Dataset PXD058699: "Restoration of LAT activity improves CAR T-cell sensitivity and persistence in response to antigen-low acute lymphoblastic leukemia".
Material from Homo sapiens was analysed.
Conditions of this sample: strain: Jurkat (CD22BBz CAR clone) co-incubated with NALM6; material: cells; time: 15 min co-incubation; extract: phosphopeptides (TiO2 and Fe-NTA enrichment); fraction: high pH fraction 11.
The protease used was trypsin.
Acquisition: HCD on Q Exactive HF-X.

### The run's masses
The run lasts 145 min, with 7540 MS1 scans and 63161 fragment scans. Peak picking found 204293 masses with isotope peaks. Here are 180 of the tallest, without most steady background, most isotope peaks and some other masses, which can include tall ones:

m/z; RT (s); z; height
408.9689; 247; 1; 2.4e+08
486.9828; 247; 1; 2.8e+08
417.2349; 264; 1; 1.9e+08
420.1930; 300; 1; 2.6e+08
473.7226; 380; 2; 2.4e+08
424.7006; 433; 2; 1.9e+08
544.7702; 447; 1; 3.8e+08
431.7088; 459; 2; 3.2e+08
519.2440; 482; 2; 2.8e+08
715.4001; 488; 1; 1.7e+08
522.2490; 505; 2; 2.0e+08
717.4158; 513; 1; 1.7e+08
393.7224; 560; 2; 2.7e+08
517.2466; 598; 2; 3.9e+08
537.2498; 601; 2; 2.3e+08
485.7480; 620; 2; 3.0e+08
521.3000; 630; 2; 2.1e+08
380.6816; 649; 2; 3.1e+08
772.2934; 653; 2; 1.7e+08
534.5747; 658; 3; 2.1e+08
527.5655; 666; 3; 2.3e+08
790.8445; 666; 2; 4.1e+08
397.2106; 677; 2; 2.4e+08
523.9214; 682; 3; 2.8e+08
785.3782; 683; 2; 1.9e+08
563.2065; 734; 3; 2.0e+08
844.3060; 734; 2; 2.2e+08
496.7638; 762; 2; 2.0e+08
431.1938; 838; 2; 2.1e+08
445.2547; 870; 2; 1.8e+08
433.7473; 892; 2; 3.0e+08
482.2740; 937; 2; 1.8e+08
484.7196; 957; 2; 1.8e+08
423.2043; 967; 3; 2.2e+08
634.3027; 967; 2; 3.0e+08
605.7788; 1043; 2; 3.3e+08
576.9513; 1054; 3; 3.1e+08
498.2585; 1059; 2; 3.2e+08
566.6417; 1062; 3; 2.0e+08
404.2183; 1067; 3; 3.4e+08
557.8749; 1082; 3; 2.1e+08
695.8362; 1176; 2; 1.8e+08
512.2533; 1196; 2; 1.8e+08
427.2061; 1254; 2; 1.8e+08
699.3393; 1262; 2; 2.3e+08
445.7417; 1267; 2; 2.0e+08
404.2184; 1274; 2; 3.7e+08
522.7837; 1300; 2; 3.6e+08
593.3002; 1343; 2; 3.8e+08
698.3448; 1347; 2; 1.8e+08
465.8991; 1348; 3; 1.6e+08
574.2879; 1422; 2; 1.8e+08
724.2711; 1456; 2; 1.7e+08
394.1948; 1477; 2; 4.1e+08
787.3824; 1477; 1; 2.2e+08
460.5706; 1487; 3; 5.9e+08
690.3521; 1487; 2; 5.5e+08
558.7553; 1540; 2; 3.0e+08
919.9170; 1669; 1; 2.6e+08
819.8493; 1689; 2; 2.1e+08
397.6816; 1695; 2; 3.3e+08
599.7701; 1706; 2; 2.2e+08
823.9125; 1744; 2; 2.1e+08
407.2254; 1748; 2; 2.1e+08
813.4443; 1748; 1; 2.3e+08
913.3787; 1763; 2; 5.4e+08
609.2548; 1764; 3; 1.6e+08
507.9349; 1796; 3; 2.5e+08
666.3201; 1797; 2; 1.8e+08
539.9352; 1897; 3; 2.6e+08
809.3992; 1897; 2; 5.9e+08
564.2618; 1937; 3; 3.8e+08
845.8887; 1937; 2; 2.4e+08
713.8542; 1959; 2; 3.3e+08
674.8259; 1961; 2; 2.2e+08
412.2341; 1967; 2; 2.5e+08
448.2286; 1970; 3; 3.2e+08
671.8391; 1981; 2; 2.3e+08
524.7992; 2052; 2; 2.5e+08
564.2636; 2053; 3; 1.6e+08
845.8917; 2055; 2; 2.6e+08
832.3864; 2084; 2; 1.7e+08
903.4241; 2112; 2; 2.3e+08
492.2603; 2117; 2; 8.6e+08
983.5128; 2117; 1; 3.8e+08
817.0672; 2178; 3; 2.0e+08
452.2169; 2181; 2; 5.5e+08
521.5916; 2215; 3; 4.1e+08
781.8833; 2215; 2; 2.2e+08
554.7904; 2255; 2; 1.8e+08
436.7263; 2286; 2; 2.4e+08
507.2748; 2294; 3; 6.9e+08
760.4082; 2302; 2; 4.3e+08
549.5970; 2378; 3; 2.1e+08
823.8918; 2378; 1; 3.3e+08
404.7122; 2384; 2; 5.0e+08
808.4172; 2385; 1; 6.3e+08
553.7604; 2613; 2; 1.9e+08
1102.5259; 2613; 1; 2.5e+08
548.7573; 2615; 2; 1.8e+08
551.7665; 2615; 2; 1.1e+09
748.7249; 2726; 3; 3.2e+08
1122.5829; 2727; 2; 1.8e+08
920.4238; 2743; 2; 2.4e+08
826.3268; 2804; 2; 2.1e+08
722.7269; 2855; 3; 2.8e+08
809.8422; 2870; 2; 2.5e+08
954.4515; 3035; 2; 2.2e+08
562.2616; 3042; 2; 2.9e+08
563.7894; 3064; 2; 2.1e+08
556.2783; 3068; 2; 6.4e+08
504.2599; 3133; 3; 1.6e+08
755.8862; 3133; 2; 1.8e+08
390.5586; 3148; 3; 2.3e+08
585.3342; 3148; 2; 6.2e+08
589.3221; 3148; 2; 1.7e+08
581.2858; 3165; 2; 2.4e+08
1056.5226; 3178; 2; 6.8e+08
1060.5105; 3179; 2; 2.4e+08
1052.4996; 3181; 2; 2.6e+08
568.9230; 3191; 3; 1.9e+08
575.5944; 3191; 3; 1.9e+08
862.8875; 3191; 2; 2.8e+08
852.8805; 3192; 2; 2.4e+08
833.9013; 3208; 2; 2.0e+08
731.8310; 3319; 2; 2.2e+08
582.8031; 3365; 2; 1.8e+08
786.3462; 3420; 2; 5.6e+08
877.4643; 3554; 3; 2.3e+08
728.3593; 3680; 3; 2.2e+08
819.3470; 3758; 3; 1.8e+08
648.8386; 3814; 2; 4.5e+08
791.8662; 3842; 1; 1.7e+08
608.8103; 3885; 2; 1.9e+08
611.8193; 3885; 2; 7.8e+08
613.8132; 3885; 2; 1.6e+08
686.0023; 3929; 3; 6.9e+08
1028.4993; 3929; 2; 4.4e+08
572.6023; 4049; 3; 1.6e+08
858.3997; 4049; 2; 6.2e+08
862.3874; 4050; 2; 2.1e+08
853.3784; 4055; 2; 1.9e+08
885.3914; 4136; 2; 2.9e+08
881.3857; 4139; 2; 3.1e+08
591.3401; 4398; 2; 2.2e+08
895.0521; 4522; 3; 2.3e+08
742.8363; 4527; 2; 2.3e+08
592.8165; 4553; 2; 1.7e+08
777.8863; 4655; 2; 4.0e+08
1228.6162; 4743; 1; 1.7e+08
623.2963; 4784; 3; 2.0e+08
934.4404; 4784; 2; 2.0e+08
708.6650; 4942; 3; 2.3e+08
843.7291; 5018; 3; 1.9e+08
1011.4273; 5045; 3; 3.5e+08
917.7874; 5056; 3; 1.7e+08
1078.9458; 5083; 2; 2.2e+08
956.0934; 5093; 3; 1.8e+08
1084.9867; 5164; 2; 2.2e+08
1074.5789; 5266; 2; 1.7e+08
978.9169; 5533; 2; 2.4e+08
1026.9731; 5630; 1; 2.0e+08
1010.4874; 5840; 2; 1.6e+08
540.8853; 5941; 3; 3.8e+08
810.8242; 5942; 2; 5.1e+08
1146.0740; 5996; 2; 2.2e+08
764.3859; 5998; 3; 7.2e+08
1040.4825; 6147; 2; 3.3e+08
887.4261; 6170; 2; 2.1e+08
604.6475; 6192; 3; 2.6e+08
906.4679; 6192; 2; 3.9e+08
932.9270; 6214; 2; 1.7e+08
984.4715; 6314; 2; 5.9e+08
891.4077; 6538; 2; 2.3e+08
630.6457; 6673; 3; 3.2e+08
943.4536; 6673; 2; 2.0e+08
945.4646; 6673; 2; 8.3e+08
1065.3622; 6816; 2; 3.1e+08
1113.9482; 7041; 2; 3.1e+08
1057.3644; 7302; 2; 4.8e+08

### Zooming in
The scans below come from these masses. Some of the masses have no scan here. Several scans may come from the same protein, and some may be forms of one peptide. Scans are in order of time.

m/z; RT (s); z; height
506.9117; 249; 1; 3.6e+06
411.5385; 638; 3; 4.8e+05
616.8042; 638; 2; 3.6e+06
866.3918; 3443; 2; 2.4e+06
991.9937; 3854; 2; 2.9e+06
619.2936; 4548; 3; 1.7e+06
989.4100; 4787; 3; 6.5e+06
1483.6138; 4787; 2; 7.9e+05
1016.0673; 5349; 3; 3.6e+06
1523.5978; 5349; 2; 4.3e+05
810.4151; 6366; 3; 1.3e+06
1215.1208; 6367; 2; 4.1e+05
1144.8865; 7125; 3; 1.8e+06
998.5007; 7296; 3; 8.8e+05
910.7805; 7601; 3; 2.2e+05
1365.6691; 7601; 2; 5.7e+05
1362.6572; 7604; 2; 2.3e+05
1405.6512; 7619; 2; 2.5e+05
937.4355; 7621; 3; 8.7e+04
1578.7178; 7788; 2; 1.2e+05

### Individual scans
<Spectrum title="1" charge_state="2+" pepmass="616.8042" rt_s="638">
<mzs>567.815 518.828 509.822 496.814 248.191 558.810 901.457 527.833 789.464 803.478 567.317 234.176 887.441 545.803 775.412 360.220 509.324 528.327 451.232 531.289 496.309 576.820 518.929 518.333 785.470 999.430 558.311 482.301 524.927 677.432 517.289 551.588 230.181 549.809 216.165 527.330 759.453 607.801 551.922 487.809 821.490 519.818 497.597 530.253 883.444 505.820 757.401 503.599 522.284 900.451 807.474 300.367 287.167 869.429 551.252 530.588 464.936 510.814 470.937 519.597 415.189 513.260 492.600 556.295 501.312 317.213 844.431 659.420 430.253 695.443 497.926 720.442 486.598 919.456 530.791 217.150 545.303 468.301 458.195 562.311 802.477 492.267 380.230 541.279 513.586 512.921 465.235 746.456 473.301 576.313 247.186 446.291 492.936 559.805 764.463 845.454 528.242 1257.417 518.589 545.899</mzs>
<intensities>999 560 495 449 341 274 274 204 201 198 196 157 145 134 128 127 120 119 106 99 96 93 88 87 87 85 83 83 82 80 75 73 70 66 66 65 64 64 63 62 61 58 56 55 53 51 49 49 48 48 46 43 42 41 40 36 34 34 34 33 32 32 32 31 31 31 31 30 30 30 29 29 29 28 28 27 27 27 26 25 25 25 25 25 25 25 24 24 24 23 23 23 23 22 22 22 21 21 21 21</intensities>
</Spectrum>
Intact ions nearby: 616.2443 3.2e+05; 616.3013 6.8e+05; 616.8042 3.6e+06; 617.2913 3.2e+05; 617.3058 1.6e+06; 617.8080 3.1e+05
Fragment ions: 248.191: y2 | 415.189: y3 | 775.412: y6 | 999.430: y8 | 234.176: b2 | 458.195: b4 | 230.181: y2-H2O | 317.213: y3-H3PO4 | 677.432: y6-H3PO4 | 757.401: y6-H2O | 844.431: y7-H3PO4 | 901.457: y8-H3PO4 | 451.232: y8-H3PO4(2+) | 517.289: y9-H3PO4(2+) | 216.165: b2-H2O | 217.150: b2-NH3 | 360.220: b4-H3PO4 | 720.442: b7-H3PO4 | 887.441: b8-H3PO4 | 567.815: parent-H3PO4(2+) | 607.801: parent-H2O(2+)
Best hit: TK(+4.03)GS(+79.97)PR(+6.02)TS(+79.97)PK(+4.03)
Certainty: 0.99
Alternatives: none in contention
Protein: Enhancer of mRNA-decapping protein 4 (EDC4, Q6P2E9)

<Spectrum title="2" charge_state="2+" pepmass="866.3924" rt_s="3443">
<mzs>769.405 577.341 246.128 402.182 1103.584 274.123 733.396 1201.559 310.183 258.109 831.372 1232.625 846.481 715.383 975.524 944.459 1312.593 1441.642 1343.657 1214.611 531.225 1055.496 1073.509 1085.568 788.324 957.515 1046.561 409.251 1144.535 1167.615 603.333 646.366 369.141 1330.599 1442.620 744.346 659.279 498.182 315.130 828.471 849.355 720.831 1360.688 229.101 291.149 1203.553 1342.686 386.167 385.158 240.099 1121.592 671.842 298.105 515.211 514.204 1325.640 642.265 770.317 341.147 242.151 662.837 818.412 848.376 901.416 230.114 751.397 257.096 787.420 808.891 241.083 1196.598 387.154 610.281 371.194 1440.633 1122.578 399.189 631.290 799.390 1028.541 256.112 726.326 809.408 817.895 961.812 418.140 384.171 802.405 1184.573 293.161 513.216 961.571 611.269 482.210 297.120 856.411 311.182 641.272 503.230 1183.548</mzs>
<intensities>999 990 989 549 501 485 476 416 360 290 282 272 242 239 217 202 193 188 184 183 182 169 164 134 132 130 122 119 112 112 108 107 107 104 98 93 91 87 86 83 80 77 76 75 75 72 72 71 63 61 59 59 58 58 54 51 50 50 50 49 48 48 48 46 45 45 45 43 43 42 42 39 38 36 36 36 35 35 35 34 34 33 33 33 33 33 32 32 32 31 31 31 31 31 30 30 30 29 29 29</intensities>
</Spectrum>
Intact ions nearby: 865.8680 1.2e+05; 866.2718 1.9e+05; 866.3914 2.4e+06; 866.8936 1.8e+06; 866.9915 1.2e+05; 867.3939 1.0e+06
Fragment ions: 310.183: y2 | 409.251: y3 | 577.341: y5 | 744.346: y6 | 831.372: y7 | 944.459: y8 | 1073.509: y9 | 1144.535: y10 | 1201.559: y11 | 1330.599: y12 | 274.123: b2 | 402.182: b3 | 531.225: b4 | 659.279: b6 | 788.324: b7 | 901.416: b8 | 646.366: y6-H3PO4 | 726.326: y6-H2O | 733.396: y7-H3PO4 | 846.481: y8-H3PO4 | 975.524: y9-H3PO4 | 1055.496: y9-H2O | 1046.561: y10-H3PO4 | 1103.584: y11-H3PO4 | 1183.548: y11-H2O | 1232.625: y12-H3PO4 | 1312.593: y12-H2O | 1360.688: y13-H3PO4 | 1441.642: y13-NH3 | 720.831: y13-H2O(2+) | 256.112: b2-H2O | 384.171: b3-H2O | 385.158: b3-NH3 | 513.216: b4-H2O | 514.204: b4-NH3 | 641.272: b6-H2O | 770.317: b7-H2O | 246.128: a2 | 503.230: a4 | 631.290: a6 | 230.114: int. QE-CO | 240.099: int. QE-H2O | 242.151: int. LQ | 258.109: int. QE | 297.120: int. QEG-H2O | 315.130: int. QEG | 371.194: int. LQE | 386.167: int. QEGA | 387.154: int. EGAE
Best hit: C(+57.02)LQEGAEISS(+79.97)PAVER(+6.02)
Certainty: 0.99
Alternatives: none in contention
Protein: Zinc phosphodiesterase ELAC protein 2 (ELAC2, Q9BQ52)

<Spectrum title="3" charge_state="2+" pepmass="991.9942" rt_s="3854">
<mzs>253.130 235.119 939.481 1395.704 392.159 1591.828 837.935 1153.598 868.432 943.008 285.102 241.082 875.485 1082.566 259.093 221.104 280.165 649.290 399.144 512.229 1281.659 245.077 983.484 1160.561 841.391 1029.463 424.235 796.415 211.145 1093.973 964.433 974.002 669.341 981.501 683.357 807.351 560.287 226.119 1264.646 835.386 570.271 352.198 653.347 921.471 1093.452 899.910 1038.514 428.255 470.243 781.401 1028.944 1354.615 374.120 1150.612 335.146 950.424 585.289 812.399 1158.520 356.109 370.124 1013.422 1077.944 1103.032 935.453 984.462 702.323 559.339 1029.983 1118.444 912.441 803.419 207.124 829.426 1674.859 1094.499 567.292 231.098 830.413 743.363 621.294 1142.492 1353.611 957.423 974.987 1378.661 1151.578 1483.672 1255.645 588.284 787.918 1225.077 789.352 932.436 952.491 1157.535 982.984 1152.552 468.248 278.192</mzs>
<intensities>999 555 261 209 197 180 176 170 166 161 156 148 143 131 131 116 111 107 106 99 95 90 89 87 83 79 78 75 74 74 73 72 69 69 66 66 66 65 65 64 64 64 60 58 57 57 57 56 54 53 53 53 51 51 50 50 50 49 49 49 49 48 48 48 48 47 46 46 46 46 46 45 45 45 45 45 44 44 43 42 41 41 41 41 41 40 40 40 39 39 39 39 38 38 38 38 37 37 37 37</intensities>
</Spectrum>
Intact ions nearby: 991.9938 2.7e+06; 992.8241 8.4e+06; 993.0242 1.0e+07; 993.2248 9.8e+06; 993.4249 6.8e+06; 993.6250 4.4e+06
Fragment ions: 424.235: y4 | 653.347: y6 | 781.401: y7 | 868.432: y8 | 1082.566: y10 | 1153.598: y11 | 1281.659: y12 | 1395.704: y13 | 1591.828: y15 | 796.415: y15(2+) | 935.453: y17(2+) | 211.145: b2 | 392.159: b3 | 588.284: b5 | 702.323: b6 | 1264.646: y12-NH3 | 1674.859: y16-H3PO4 | 837.935: y16-H3PO4(2+) | 570.271: b5-H2O | 984.462: b9-H2O | 560.287: a5 | 943.008: parent-H3PO4(2+) | 982.984: parent-H2O(2+) | 983.484: parent-NH3(2+)
Best hit: LPT(+79.97)PVNQATLSQTQGSEK(+4.03)
Certainty: 0.99
Alternatives: none in contention
Protein: Transcriptional regulator Kaiso (ZBTB33, Q86T24)

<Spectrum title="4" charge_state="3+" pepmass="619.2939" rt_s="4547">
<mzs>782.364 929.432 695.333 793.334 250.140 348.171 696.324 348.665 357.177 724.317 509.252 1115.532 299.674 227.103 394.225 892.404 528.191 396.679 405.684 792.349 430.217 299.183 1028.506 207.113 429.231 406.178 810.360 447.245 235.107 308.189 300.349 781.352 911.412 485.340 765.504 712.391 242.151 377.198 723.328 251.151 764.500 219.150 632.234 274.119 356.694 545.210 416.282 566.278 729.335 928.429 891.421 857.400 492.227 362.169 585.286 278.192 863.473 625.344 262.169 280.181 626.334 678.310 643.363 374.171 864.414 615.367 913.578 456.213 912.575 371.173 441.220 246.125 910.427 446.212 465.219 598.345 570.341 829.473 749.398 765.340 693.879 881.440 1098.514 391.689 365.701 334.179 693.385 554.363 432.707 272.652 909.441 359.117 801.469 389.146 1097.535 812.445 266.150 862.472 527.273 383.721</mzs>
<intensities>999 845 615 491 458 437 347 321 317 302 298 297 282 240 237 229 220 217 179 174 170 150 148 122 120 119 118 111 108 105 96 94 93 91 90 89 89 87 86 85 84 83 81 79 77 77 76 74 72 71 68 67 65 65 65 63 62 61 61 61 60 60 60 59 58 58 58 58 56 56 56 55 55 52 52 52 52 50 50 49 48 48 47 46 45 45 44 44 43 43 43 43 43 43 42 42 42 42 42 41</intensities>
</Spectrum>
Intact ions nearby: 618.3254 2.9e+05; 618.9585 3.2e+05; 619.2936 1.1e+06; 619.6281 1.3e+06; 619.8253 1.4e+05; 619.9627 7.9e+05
Fragment ions: 280.181: y2 | 394.225: y3 | 509.252: y4 | 695.333: y5 | 348.171: y5(2+) | 782.364: y6 | 391.689: y6(2+) | 929.432: y7 | 465.219: y7(2+) | 1028.506: y8 | 1115.532: y9 | 864.414: y14(2+) | 371.173: b6(2+) | 262.169: y2-H2O | 377.198: y3-NH3 | 492.227: y4-NH3 | 246.125: y4-H2O(2+) | 678.310: y5-NH3 | 765.340: y6-NH3 | 911.412: y7-H2O | 456.213: y7-H2O(2+) | 1097.535: y9-H2O | 1098.514: y9-NH3 | 447.245: b4-H3PO4 | 528.191: b4-NH3 | 272.652: b5-H3PO4(2+) | 643.363: b6-H3PO4 | 723.328: b6-H2O | 724.317: b6-NH3 | 362.169: b6-H2O(2+) | 810.360: b7-H2O | 365.701: b7-H3PO4(2+) | 405.684: b7-H2O(2+) | 406.178: b7-NH3(2+) | 829.473: b8-H3PO4 | 909.441: b8-H2O | 910.427: b8-NH3 | 207.113: int. FS-CO | 235.107: int. FS | 274.119: int. SW | 334.179: int. SVF | 389.146: int. SWD
Best hit: QSR(+6.02)S(+79.97)PVSVFSWDNEK(+4.03)
Certainty: 0.70
Alternatives: QS(+79.97)R(+6.02)SPVSVFSWDNEK(+4.03), 0.25
Too few site-determining ions to place the modification firmly.
Protein: Aurora kinase A- and ninein-interacting protein (AUNIP, Q9H7T9)

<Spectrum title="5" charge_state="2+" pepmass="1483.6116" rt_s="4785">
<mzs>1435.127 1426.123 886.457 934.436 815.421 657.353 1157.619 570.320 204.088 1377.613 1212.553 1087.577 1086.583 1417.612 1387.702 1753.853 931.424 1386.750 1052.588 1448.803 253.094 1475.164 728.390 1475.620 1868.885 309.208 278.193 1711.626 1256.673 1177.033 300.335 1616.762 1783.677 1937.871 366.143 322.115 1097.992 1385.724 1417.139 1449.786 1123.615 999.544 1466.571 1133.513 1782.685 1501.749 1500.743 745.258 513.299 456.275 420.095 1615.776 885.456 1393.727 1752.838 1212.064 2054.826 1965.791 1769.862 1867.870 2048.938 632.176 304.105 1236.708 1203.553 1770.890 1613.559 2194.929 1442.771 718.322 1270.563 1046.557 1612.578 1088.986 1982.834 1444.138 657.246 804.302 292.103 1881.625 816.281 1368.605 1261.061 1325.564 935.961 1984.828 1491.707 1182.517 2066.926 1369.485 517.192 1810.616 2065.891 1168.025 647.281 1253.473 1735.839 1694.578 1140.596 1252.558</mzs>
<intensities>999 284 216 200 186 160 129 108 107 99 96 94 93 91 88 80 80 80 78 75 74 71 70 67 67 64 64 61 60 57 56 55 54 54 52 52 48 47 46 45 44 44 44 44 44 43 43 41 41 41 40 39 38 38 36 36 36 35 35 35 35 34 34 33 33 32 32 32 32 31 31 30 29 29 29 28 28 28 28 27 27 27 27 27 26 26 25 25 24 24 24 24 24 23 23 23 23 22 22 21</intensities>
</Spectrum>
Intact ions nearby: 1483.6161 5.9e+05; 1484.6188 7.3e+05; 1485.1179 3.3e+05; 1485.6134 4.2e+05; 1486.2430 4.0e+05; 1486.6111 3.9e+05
Fragment ions: 309.208: y3 | 456.275: y4 | 513.299: y5 | 570.320: y6 | 657.353: y7 | 728.390: y8 | 815.421: y9 | 886.457: y10 | 999.544: y11 | 1086.583: y12 | 1157.619: y13 | 1256.673: y14 | 1385.724: y15 | 1500.743: y16 | 1615.776: y17 | 1752.838: y18 | 1867.870: y19 | 934.436: y19(2+) | 517.192: b5 | 804.302: b8 | 1140.596: y13-NH3 | 1212.064: y25-H3PO4(2+) | 657.246: b7-H2O | 1253.473: b12-H3PO4 | 1612.578: b15-H3PO4 | 1711.626: b16-H3PO4 | 1782.685: b17-H3PO4 | 420.095: int. S(+79.97)DH | 1501.749: y16 iso1 | 1783.677: b17-H3PO4 iso1 | 1868.885: y19 iso1
Best hit: DSQDASAEQS(+79.97)DHDDEVASLASASGGFGTK(+4.03)
Certainty: 0.90
Alternatives: DSQDAS(+79.97)AEQSDHDDEVASLASASGGFGTK(+4.03), 0.05
Too few site-determining ions to place the modification firmly.
Protein: Enhancer of mRNA-decapping protein 4 (EDC4, Q6P2E9)

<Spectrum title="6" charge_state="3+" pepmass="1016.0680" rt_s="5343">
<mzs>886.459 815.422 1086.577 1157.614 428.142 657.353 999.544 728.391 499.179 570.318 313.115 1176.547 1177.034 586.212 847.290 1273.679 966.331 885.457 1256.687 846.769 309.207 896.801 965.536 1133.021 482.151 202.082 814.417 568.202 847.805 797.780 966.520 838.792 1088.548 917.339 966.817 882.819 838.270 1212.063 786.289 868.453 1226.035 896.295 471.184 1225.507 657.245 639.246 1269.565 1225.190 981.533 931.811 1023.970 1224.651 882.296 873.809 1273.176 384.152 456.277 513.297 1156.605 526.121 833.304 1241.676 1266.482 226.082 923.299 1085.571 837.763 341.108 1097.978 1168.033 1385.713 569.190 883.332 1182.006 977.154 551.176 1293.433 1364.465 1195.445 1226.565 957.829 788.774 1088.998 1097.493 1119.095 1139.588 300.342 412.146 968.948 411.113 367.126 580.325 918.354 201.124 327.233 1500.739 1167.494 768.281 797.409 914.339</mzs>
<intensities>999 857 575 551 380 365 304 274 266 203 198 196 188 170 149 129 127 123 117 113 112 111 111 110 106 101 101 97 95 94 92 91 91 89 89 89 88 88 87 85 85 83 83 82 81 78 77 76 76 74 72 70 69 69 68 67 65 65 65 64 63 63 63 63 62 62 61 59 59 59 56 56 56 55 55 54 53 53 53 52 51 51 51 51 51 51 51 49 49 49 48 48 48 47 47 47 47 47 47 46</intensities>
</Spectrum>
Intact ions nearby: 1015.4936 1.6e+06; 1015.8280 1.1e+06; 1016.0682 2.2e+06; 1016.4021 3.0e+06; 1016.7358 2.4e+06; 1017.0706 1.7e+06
Relative to scan 5, the neutral mass is about 79.97 Da heavier. The peaks in common include that scan's y8, y9, y10, y11, y12, y13, y14 and y15.
Fragment ions: 309.207: y3 | 456.277: y4 | 513.297: y5 | 570.318: y6 | 657.353: y7 | 728.391: y8 | 815.422: y9 | 886.459: y10 | 999.544: y11 | 1086.577: y12 | 1157.614: y13 | 1256.687: y14 | 1385.713: y15 | 1182.006: y23(2+) | 526.121: b4 | 797.409: y9-H2O | 868.453: y10-H2O | 981.533: y11-H2O | 968.948: y20-H3PO4(2+) | 1097.493: y22-H3PO4(2+) | 1133.021: y23-H3PO4(2+) | 1212.063: y25-H3PO4(2+) | 1269.565: y26-H3PO4(2+) | 313.115: b3-H3PO4 | 428.142: b4-H3PO4 | 499.179: b5-H3PO4 | 586.212: b6-H3PO4 | 657.245: b7-H3PO4 | 786.289: b8-H3PO4 | 846.769: b15-H3PO4(2+) | 201.124: int. SL | 202.082: int. SGG
Best hit: DS(+79.97)QDASAEQS(+79.97)DHDDEVASLASASGGFGTK(+4.03)
Certainty: 0.99
Alternatives: none in contention
Protein: Enhancer of mRNA-decapping protein 4 (EDC4, Q6P2E9)

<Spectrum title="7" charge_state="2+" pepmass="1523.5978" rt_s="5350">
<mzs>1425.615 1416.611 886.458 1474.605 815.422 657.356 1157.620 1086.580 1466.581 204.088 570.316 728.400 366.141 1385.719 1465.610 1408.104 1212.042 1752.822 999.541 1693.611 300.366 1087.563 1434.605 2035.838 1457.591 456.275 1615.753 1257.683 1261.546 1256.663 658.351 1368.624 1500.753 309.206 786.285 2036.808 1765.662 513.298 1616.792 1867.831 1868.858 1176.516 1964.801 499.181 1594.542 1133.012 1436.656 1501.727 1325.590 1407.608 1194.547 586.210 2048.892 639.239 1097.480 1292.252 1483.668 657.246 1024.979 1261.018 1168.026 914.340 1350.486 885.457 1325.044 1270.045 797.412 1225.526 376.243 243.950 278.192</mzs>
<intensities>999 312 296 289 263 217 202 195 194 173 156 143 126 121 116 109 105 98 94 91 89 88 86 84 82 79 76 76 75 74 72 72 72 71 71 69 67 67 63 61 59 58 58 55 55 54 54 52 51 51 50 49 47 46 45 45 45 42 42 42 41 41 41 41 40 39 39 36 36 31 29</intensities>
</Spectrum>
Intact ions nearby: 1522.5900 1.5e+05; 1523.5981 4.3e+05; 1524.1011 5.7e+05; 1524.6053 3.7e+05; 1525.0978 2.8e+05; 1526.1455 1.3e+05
Same neutral mass as scan 6, in a different charge state and at about the same time. The peaks in common include scan 6's y8, y9, y10, y11, y12, y13, y14 and y15.
Fragment ions: 309.206: y3 | 456.275: y4 | 513.298: y5 | 570.316: y6 | 657.356: y7 | 728.400: y8 | 815.422: y9 | 886.458: y10 | 999.541: y11 | 1086.580: y12 | 1157.620: y13 | 1256.663: y14 | 1385.719: y15 | 1500.753: y16 | 1615.753: y17 | 1752.822: y18 | 1867.831: y19 | 1225.526: y24(2+) | 1261.018: y25(2+) | 797.412: y9-H2O | 1097.480: y22-H3PO4(2+) | 1133.012: y23-H3PO4(2+) | 1176.516: y24-H3PO4(2+) | 1212.042: y25-H3PO4(2+) | 1457.591: y28-NH3(2+) | 499.181: b5-H3PO4 | 586.210: b6-H3PO4 | 657.246: b7-H3PO4 | 786.285: b8-H3PO4 | 914.340: b9-H3PO4 | 1474.605: parent-H3PO4(2+)
Best hit: DS(+79.97)QDASAEQS(+79.97)DHDDEVASLASASGGFGTK(+4.03)
Certainty: 0.95
Alternatives: DSQDAS(+79.97)AEQS(+79.97)DHDDEVASLASASGGFGTK(+4.03), 0.05
Too few site-determining ions to place the modification firmly.
Protein: Enhancer of mRNA-decapping protein 4 (EDC4, Q6P2E9)

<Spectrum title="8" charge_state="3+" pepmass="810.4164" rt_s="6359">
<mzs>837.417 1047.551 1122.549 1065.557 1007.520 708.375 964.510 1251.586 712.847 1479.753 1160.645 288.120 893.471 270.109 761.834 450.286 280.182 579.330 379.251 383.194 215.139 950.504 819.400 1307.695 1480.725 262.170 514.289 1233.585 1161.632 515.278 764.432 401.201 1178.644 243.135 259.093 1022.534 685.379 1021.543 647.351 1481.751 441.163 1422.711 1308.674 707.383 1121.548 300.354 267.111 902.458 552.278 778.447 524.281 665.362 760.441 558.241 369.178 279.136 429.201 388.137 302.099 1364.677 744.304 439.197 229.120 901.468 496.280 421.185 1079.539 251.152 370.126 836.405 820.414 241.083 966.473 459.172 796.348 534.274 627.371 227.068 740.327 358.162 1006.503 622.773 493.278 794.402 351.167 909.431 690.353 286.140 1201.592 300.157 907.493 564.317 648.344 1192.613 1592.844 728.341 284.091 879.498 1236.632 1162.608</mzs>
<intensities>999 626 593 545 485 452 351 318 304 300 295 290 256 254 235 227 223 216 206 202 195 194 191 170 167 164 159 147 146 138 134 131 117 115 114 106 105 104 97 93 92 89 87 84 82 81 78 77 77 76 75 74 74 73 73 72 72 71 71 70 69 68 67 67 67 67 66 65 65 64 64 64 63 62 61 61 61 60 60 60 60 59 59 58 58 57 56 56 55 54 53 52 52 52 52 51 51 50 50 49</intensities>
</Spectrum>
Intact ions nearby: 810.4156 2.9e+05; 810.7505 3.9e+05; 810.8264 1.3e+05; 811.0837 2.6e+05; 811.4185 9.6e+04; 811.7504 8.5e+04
Fragment ions: 280.182: y2 | 379.251: y3 | 450.286: y4 | 579.330: y5 | 708.375: y6 | 837.417: y7 | 950.504: y8 | 1007.520: y9 | 1122.549: y10 | 1251.586: y11 | 1364.677: y12 | 288.120: b3 | 401.201: b4 | 514.289: b5 | 627.371: b6 | 764.432: b7 | 893.471: b8 | 964.510: b9 | 1065.557: b10 | 1178.644: b11 | 1307.695: b12 | 1422.711: b13 | 1479.753: b14 | 1592.844: b15 | 262.170: y2-H2O | 690.353: y6-H2O | 819.400: y7-H2O | 1233.585: y11-H2O | 1006.503: y18-NH3(2+) | 270.109: b3-H2O | 383.194: b4-H2O | 496.280: b5-H2O | 1047.551: b10-H2O | 524.281: b10-H2O(2+) | 1160.645: b11-H2O | 215.139: int. TL | 229.120: int. VE | 241.083: int. EE-H2O | 243.135: int. LE | 251.152: int. IH | 259.093: int. EE | 267.111: int. HE | 284.091: int. EDG-H2O | 286.140: int. DGL | 300.157: int. GLE | 302.099: int. EDG | 358.162: int. LED | 370.126: int. EEE-H2O | 388.137: int. EEE | 429.201: int. GLEE | 439.197: int. HEAT | 459.172: int. EEEA | 493.278: int. LIHE
Best hit: DATLLIHEATLEDGLEEEAVEK(+4.03)
Certainty: 0.99
Alternatives: none in contention
Protein: Zinc phosphodiesterase ELAC protein 2 (ELAC2, Q9BQ52)

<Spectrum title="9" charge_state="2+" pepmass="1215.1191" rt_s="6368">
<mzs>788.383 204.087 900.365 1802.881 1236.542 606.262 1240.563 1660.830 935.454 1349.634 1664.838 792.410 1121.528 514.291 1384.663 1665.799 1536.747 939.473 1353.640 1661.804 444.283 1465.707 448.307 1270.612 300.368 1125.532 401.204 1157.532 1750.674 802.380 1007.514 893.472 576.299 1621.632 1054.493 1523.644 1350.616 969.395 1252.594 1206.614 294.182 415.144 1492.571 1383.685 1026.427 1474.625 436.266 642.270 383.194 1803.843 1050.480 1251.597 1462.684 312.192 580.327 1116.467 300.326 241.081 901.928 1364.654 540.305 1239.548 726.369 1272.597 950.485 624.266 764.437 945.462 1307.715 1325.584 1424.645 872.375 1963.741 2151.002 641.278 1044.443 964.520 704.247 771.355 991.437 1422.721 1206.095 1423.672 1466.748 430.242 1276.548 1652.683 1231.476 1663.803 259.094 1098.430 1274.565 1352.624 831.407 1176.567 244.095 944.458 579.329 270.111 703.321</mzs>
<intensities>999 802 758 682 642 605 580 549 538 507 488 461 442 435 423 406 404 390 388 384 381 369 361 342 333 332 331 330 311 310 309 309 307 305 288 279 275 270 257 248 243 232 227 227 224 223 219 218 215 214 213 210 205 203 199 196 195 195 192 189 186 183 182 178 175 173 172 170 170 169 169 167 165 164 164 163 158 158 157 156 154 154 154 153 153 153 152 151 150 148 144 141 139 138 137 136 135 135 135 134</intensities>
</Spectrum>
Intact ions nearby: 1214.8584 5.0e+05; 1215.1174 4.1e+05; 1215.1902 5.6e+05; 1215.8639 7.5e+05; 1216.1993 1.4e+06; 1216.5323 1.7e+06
The same neutral mass as scan 8, at another charge and at about the same time. The peaks in common include that scan's b8, b9, b13, y5, y8, y9, y11 and y12.
Fragment ions: 579.329: y5 | 950.485: y8 | 1007.514: y9 | 1251.597: y11 | 1364.654: y12 | 1465.707: y13 | 1536.747: y14 | 1665.799: y15 | 1802.881: y16 | 901.928: y16(2+) | 401.204: b4 | 514.291: b5 | 764.437: b7 | 893.472: b8 | 964.520: b9 | 1422.721: b13 | 270.111: b3-H2O | 383.194: b4-H2O | 1206.095: parent-H2O(2+) | 1206.614: parent-NH3(2+) | 1252.594: y11 iso1
Best hit: DATLLIHEATLEDGLEEEAVEK(+4.03)
Certainty: 0.99
Alternatives: none in contention
Protein: Zinc phosphodiesterase ELAC protein 2 (ELAC2, Q9BQ52)

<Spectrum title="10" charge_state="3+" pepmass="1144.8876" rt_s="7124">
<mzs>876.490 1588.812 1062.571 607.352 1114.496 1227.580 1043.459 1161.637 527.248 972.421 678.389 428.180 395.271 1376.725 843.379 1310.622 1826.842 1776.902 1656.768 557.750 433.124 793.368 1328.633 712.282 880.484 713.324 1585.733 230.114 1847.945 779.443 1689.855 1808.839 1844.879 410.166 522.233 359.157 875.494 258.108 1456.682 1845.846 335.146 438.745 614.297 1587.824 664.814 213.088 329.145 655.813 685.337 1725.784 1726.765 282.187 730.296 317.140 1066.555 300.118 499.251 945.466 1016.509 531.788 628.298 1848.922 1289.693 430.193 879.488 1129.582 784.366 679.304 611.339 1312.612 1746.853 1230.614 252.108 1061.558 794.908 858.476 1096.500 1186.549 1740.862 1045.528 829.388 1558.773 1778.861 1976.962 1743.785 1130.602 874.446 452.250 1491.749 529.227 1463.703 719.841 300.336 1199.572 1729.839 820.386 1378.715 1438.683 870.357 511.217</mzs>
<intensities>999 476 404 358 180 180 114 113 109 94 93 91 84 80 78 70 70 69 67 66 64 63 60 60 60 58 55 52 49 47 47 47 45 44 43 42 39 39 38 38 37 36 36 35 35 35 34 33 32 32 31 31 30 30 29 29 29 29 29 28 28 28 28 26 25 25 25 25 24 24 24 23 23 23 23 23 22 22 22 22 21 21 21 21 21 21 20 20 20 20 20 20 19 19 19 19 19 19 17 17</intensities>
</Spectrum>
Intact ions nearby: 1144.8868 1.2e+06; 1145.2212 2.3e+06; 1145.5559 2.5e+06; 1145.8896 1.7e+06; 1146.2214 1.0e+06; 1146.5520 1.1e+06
Fragment ions: 282.187: y2 | 395.271: y3 | 607.352: y5 | 678.389: y6 | 779.443: y7 | 876.490: y8 | 438.745: y8(2+) | 1062.571: y9 | 531.788: y9(2+) | 1161.637: y10 | 1289.693: y11 | 1376.725: y12 | 1491.749: y13 | 1588.812: y14 | 794.908: y14(2+) | 1689.855: y15 | 1776.902: y16 | 1847.945: y17 | 1976.962: y18 | 252.108: b2 | 433.124: b3 | 730.296: b6 | 843.379: b7 | 972.421: b8 | 1043.459: b9 | 522.233: b9(2+) | 1114.496: b10 | 557.750: b10(2+) | 1227.580: b11 | 614.297: b11(2+) | 1328.633: b12 | 664.814: b12(2+) | 1456.682: b13 | 1585.733: b14 | 793.368: b14(2+) | 1656.768: b15 | 1743.785: b16 | 858.476: y8-H2O | 335.146: b3-H3PO4 | 712.282: b6-H2O | 874.446: b8-H3PO4 | 1016.509: b10-H3PO4 | 1310.622: b12-H2O | 655.813: b12-H2O(2+) | 1438.683: b13-H2O | 719.841: b13-H2O(2+) | 784.366: b14-H2O(2+) | 1558.773: b15-H3PO4 | 1725.784: b16-H2O | 1726.765: b16-NH3 | 1746.853: b17-H3PO4 | 1826.842: b17-H2O | 213.088: int. PD | 230.114: int. TQ | 258.108: int. QE | 300.118: int. PDS | 329.145: int. QEA | 359.157: int. TQE | 428.180: int. PDSQ | 430.193: int. TQEA | 527.248: int. PDSQV | 611.339: int. PSLLEA | 713.324: int. PDSQVW
Best hit: HNT(+79.97)PSLLEAALTQEASTPDSQVWPTAPDITR(+6.02)
Certainty: 0.98
Alternatives: none in contention
Protein: Enhancer of mRNA-decapping protein 4 (EDC4, Q6P2E9)

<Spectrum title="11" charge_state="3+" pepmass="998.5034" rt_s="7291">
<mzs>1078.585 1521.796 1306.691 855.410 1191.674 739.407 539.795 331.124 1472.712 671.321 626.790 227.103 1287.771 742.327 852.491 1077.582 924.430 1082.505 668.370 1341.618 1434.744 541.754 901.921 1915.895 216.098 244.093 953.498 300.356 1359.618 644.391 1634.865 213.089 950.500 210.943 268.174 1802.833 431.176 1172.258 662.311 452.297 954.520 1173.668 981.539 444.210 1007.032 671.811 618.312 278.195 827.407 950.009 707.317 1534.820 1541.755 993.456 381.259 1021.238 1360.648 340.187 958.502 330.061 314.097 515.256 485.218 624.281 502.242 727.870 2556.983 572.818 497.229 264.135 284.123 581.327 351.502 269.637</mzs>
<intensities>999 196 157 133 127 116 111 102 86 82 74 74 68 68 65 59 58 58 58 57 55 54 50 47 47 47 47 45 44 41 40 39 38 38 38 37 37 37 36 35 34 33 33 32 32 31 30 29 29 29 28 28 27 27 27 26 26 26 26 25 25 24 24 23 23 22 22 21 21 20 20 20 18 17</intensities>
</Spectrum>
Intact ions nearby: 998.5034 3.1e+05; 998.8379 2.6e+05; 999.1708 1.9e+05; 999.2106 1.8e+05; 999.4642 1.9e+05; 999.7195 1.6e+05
Fragment ions: 268.174: y2 | 381.259: y3 | 452.297: y4 | 581.327: y5 | 668.370: y6 | 739.407: y7 | 852.491: y8 | 981.539: y9 | 1078.585: y10 | 539.795: y10(2+) | 1191.674: y11 | 1306.691: y12 | 1434.744: y13 | 1521.796: y14 | 1634.865: y15 | 431.176: b3 | 742.327: b6 | 855.410: b7 | 1359.618: b13 | 1472.712: b14 | 1802.833: b17 | 901.921: b17(2+) | 1915.895: b18 | 1173.668: y11-H2O | 924.430: b8-H2O | 1082.505: b10-H2O | 541.754: b10-H2O(2+) | 1341.618: b13-H2O | 671.321: b13-H2O(2+) | 671.811: b13-NH3(2+) | 1541.755: b15-H2O | 213.089: int. PD | 216.098: int. SQ | 227.103: int. PE | 244.093: int. QD | 331.124: int. SQD | 340.187: int. IPE | 444.210: int. LSQD
Best hit: TR(+6.02)S(+79.97)PDVISSASTALSQDIPEIASEALSR(+6.02)
Certainty: 0.95
Alternatives: none in contention
Protein: Enhancer of mRNA-decapping protein 4 (EDC4, Q6P2E9)

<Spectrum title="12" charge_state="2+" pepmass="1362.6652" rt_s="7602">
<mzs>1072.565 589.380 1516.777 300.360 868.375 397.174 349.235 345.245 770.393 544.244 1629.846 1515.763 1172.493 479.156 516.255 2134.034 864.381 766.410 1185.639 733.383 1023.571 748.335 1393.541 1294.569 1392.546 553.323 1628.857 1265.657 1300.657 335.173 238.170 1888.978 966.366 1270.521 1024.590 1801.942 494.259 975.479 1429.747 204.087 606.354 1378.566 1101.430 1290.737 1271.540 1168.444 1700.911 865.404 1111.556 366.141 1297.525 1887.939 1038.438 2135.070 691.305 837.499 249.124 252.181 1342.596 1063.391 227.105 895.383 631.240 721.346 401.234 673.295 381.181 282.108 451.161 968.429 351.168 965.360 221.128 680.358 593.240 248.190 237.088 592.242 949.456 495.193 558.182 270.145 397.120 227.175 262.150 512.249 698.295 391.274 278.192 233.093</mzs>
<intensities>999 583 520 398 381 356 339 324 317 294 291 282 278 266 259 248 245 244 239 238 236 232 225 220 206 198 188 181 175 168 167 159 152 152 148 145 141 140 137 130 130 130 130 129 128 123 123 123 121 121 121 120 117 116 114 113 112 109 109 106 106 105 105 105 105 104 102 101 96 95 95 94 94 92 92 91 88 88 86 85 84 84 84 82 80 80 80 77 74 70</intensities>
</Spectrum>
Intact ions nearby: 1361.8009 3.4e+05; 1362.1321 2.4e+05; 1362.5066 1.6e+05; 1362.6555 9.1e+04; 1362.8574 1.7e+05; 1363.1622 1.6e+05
Fragment ions: 262.150: y2 | 733.383: y7 | 1072.565: y10 | 1185.639: y11 | 1300.657: y12 | 1515.763: y14 | 1628.857: y15 | 1887.939: y18 | 479.156: b4 | 592.242: b5 | 282.108: b3-H3PO4 | 381.181: b4-H3PO4 | 494.259: b5-H3PO4 | 1111.556: b12-H3PO4 | 451.161: a4
Best hit: S(+79.97)PDVISSASTALSQDIPEIASEALSR
Certainty: 0.90
Alternatives: none in contention
Protein: Enhancer of mRNA-decapping protein 4 (EDC4, Q6P2E9)

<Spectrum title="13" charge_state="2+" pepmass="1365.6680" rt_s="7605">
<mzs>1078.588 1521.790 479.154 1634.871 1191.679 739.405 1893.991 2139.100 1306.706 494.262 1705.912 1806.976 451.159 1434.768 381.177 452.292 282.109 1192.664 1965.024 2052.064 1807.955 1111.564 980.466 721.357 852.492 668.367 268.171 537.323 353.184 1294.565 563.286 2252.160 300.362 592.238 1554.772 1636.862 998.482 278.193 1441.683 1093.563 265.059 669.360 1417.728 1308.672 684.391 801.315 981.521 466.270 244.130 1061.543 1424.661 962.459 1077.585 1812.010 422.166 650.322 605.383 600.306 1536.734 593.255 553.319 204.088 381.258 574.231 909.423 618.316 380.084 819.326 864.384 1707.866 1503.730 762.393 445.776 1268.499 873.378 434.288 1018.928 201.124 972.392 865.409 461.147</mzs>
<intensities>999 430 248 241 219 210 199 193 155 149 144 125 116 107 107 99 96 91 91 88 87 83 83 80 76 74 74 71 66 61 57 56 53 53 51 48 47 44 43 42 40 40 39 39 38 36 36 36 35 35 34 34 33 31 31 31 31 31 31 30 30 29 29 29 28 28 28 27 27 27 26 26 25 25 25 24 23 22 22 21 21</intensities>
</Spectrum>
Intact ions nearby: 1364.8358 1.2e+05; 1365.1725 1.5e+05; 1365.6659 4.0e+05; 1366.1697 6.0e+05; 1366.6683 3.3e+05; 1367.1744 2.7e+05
Against scan 12, the neutral mass is about 6.01 Da heavier. The peaks in common include that scan's b4 and b5. Shifted by that mass: scan 12's y7 to 739.405, y10 to 1078.588, y14 to 1521.790, y15 to 1634.871.
Fragment ions: 268.171: y2 | 381.258: y3 | 452.292: y4 | 668.367: y6 | 739.405: y7 | 852.492: y8 | 981.521: y9 | 1078.588: y10 | 1191.679: y11 | 1306.706: y12 | 1434.768: y13 | 1521.790: y14 | 1634.871: y15 | 1705.912: y16 | 1806.976: y17 | 1893.991: y18 | 1965.024: y19 | 2052.064: y20 | 2139.100: y21 | 2252.160: y22 | 265.059: b2 | 380.084: b3 | 479.154: b4 | 592.238: b5 | 434.288: y4-H2O | 1417.728: y13-NH3 | 282.109: b3-H3PO4 | 381.177: b4-H3PO4 | 461.147: b4-H2O | 494.262: b5-H3PO4 | 574.231: b5-H2O | 819.326: b8-H2O | 998.482: b11-H3PO4 | 1111.564: b12-H3PO4 | 1441.683: b15-H3PO4 | 1554.772: b16-H3PO4 | 451.159: a4 | 201.124: int. IS
Best hit: S(+79.97)PDVISSASTALSQDIPEIASEALSR(+6.02)
Certainty: 0.99
Alternatives: none in contention
Protein: Enhancer of mRNA-decapping protein 4 (EDC4, Q6P2E9)

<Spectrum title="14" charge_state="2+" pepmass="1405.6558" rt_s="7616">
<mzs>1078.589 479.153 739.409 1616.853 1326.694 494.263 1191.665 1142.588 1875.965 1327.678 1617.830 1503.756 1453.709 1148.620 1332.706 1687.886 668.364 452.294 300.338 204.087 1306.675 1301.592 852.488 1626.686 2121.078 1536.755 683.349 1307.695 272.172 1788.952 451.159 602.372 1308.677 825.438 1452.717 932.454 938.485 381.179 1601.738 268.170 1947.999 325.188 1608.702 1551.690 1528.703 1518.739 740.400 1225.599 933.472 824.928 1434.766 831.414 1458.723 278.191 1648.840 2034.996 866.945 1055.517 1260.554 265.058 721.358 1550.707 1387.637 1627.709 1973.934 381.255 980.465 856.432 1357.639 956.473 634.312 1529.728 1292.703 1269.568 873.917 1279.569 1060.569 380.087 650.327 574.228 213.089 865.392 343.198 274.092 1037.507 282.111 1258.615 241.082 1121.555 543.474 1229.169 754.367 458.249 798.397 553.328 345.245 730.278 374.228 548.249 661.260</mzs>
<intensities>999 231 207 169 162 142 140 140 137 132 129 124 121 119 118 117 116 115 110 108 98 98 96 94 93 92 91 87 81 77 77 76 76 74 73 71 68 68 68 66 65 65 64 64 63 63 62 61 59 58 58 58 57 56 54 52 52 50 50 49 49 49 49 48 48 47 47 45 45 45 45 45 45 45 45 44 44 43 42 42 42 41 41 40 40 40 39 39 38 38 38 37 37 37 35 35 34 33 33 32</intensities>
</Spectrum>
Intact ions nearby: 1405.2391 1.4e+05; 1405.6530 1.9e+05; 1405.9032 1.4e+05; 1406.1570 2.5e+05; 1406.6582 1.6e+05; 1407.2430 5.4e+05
Compared with scan 13, this peptide measures about 79.98 Da heavier. Recurring here: that scan's y3, y4, y6, y7, y8, y10, y11 and y13. Moved by the same mass: scan 13's y14 to 1601.738, y18 to 1973.934.
Fragment ions: 268.170: y2 | 381.255: y3 | 452.294: y4 | 668.364: y6 | 739.409: y7 | 852.488: y8 | 1078.589: y10 | 1191.665: y11 | 1306.675: y12 | 1434.766: y13 | 1601.738: y14 | 1973.934: y18 | 265.058: b2 | 380.087: b3 | 479.153: b4 | 1060.569: y10-H2O | 1503.756: y14-H3PO4 | 1616.853: y15-H3PO4 | 1687.886: y16-H3PO4 | 1788.952: y17-H3PO4 | 1875.965: y18-H3PO4 | 938.485: y18-H3PO4(2+) | 2121.078: y21-H3PO4 | 282.111: b3-H3PO4 | 381.179: b4-H3PO4 | 494.263: b5-H3PO4 | 574.228: b5-H2O | 661.260: b6-H2O | 451.159: a4 | 213.089: int. PD
Best hit: S(+79.97)PDVISSASTALS(+79.97)QDIPEIASEALSR(+6.02)
Certainty: 0.99
Alternatives: none in contention
Protein: Enhancer of mRNA-decapping protein 4 (EDC4, Q6P2E9)

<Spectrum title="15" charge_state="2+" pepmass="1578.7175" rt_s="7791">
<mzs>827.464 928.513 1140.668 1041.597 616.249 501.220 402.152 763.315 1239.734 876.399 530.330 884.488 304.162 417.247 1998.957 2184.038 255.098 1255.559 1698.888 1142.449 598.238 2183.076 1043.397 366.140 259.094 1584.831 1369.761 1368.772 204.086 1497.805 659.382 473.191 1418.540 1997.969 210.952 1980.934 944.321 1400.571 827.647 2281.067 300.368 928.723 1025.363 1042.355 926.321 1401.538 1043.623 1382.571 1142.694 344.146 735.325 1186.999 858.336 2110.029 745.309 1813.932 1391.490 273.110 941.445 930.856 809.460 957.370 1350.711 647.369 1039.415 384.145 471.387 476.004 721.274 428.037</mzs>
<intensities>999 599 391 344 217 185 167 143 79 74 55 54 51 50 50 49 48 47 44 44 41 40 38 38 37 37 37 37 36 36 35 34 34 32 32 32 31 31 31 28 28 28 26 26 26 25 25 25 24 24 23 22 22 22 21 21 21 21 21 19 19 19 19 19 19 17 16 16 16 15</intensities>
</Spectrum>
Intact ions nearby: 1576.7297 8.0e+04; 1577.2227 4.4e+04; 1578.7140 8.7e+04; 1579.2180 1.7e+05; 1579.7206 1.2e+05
Fragment ions: 304.162: y2 | 417.247: y3 | 530.330: y4 | 659.382: y5 | 827.464: y7 | 928.513: y8 | 1041.597: y9 | 1140.668: y10 | 1239.734: y11 | 1368.772: y12 | 1497.805: y13 | 1584.831: y14 | 1698.888: y16 | 1813.932: y17 | 1980.934: y18 | 273.110: b2 | 402.152: b3 | 501.220: b4 | 616.249: b5 | 763.315: b6 | 876.399: b7 | 809.460: y7-H2O | 1997.969: y19-H3PO4 | 2183.076: y21-H3PO4 | 255.098: b2-H2O | 384.145: b3-H2O | 598.238: b5-H2O | 745.309: b6-H2O | 735.325: a6 | 259.094: int. EE | 344.146: int. EVD | 473.191: int. EEVD | 1998.957: y19-H3PO4 iso1
Best hit: (+42.01)-TEEVDFLGQDS(+79.97)DGGSEEVVLTPAELIER
Certainty: 0.99
Alternatives: none in contention
Protein: DNA replication complex GINS protein SLD5 (GINS4, Q9BRT9)

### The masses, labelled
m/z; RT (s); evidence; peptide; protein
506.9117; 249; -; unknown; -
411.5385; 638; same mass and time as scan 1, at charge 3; TK(+4.03)GS(+79.97)PR(+6.02)TS(+79.97)PK(+4.03); EDC4
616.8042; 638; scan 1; TK(+4.03)GS(+79.97)PR(+6.02)TS(+79.97)PK(+4.03); EDC4
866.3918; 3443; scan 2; C(+57.02)LQEGAEISS(+79.97)PAVER(+6.02); ELAC2
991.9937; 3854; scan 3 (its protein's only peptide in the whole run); LPT(+79.97)PVNQATLSQTQGSEK(+4.03); ZBTB33 (rests on one peptide)
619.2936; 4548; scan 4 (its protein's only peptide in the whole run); QSR(+6.02)S(+79.97)PVSVFSWDNEK(+4.03) (site uncertain); AUNIP (rests on one peptide)
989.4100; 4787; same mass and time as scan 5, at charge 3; DSQDASAEQS(+79.97)DHDDEVASLASASGGFGTK(+4.03) (site uncertain); EDC4
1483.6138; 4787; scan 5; DSQDASAEQS(+79.97)DHDDEVASLASASGGFGTK(+4.03) (site uncertain); EDC4
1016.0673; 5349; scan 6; DS(+79.97)QDASAEQS(+79.97)DHDDEVASLASASGGFGTK(+4.03); EDC4
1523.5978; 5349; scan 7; DS(+79.97)QDASAEQS(+79.97)DHDDEVASLASASGGFGTK(+4.03) (site uncertain); EDC4
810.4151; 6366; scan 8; DATLLIHEATLEDGLEEEAVEK(+4.03); ELAC2
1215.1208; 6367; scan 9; DATLLIHEATLEDGLEEEAVEK(+4.03); ELAC2
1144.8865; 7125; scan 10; HNT(+79.97)PSLLEAALTQEASTPDSQVWPTAPDITR(+6.02); EDC4
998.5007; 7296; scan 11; TR(+6.02)S(+79.97)PDVISSASTALSQDIPEIASEALSR(+6.02); EDC4
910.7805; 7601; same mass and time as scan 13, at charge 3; S(+79.97)PDVISSASTALSQDIPEIASEALSR(+6.02); EDC4
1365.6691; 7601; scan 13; S(+79.97)PDVISSASTALSQDIPEIASEALSR(+6.02); EDC4
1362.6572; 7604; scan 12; S(+79.97)PDVISSASTALSQDIPEIASEALSR; EDC4
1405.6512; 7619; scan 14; S(+79.97)PDVISSASTALS(+79.97)QDIPEIASEALSR(+6.02); EDC4
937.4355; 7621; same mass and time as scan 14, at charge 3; S(+79.97)PDVISSASTALS(+79.97)QDIPEIASEALSR(+6.02); EDC4
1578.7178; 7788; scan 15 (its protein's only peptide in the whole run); (+42.01)-TEEVDFLGQDS(+79.97)DGGSEEVVLTPAELIER; GINS4 (rests on one peptide)

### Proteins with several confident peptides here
- Scans 1, 5, 6, 7, 10, 11, 12, 13 and 14: 5 peptides of Enhancer of mRNA-decapping protein 4 (EDC4, Q6P2E9). These scans cover residues 727-754, 805-835, 870-898 and 911-920 of its 1401 residues.
- Scans 2, 8 and 9: 2 peptides of Zinc phosphodiesterase ELAC protein 2 (ELAC2, Q9BQ52). These scans cover residues 609-623 and 679-700 of its 826 residues.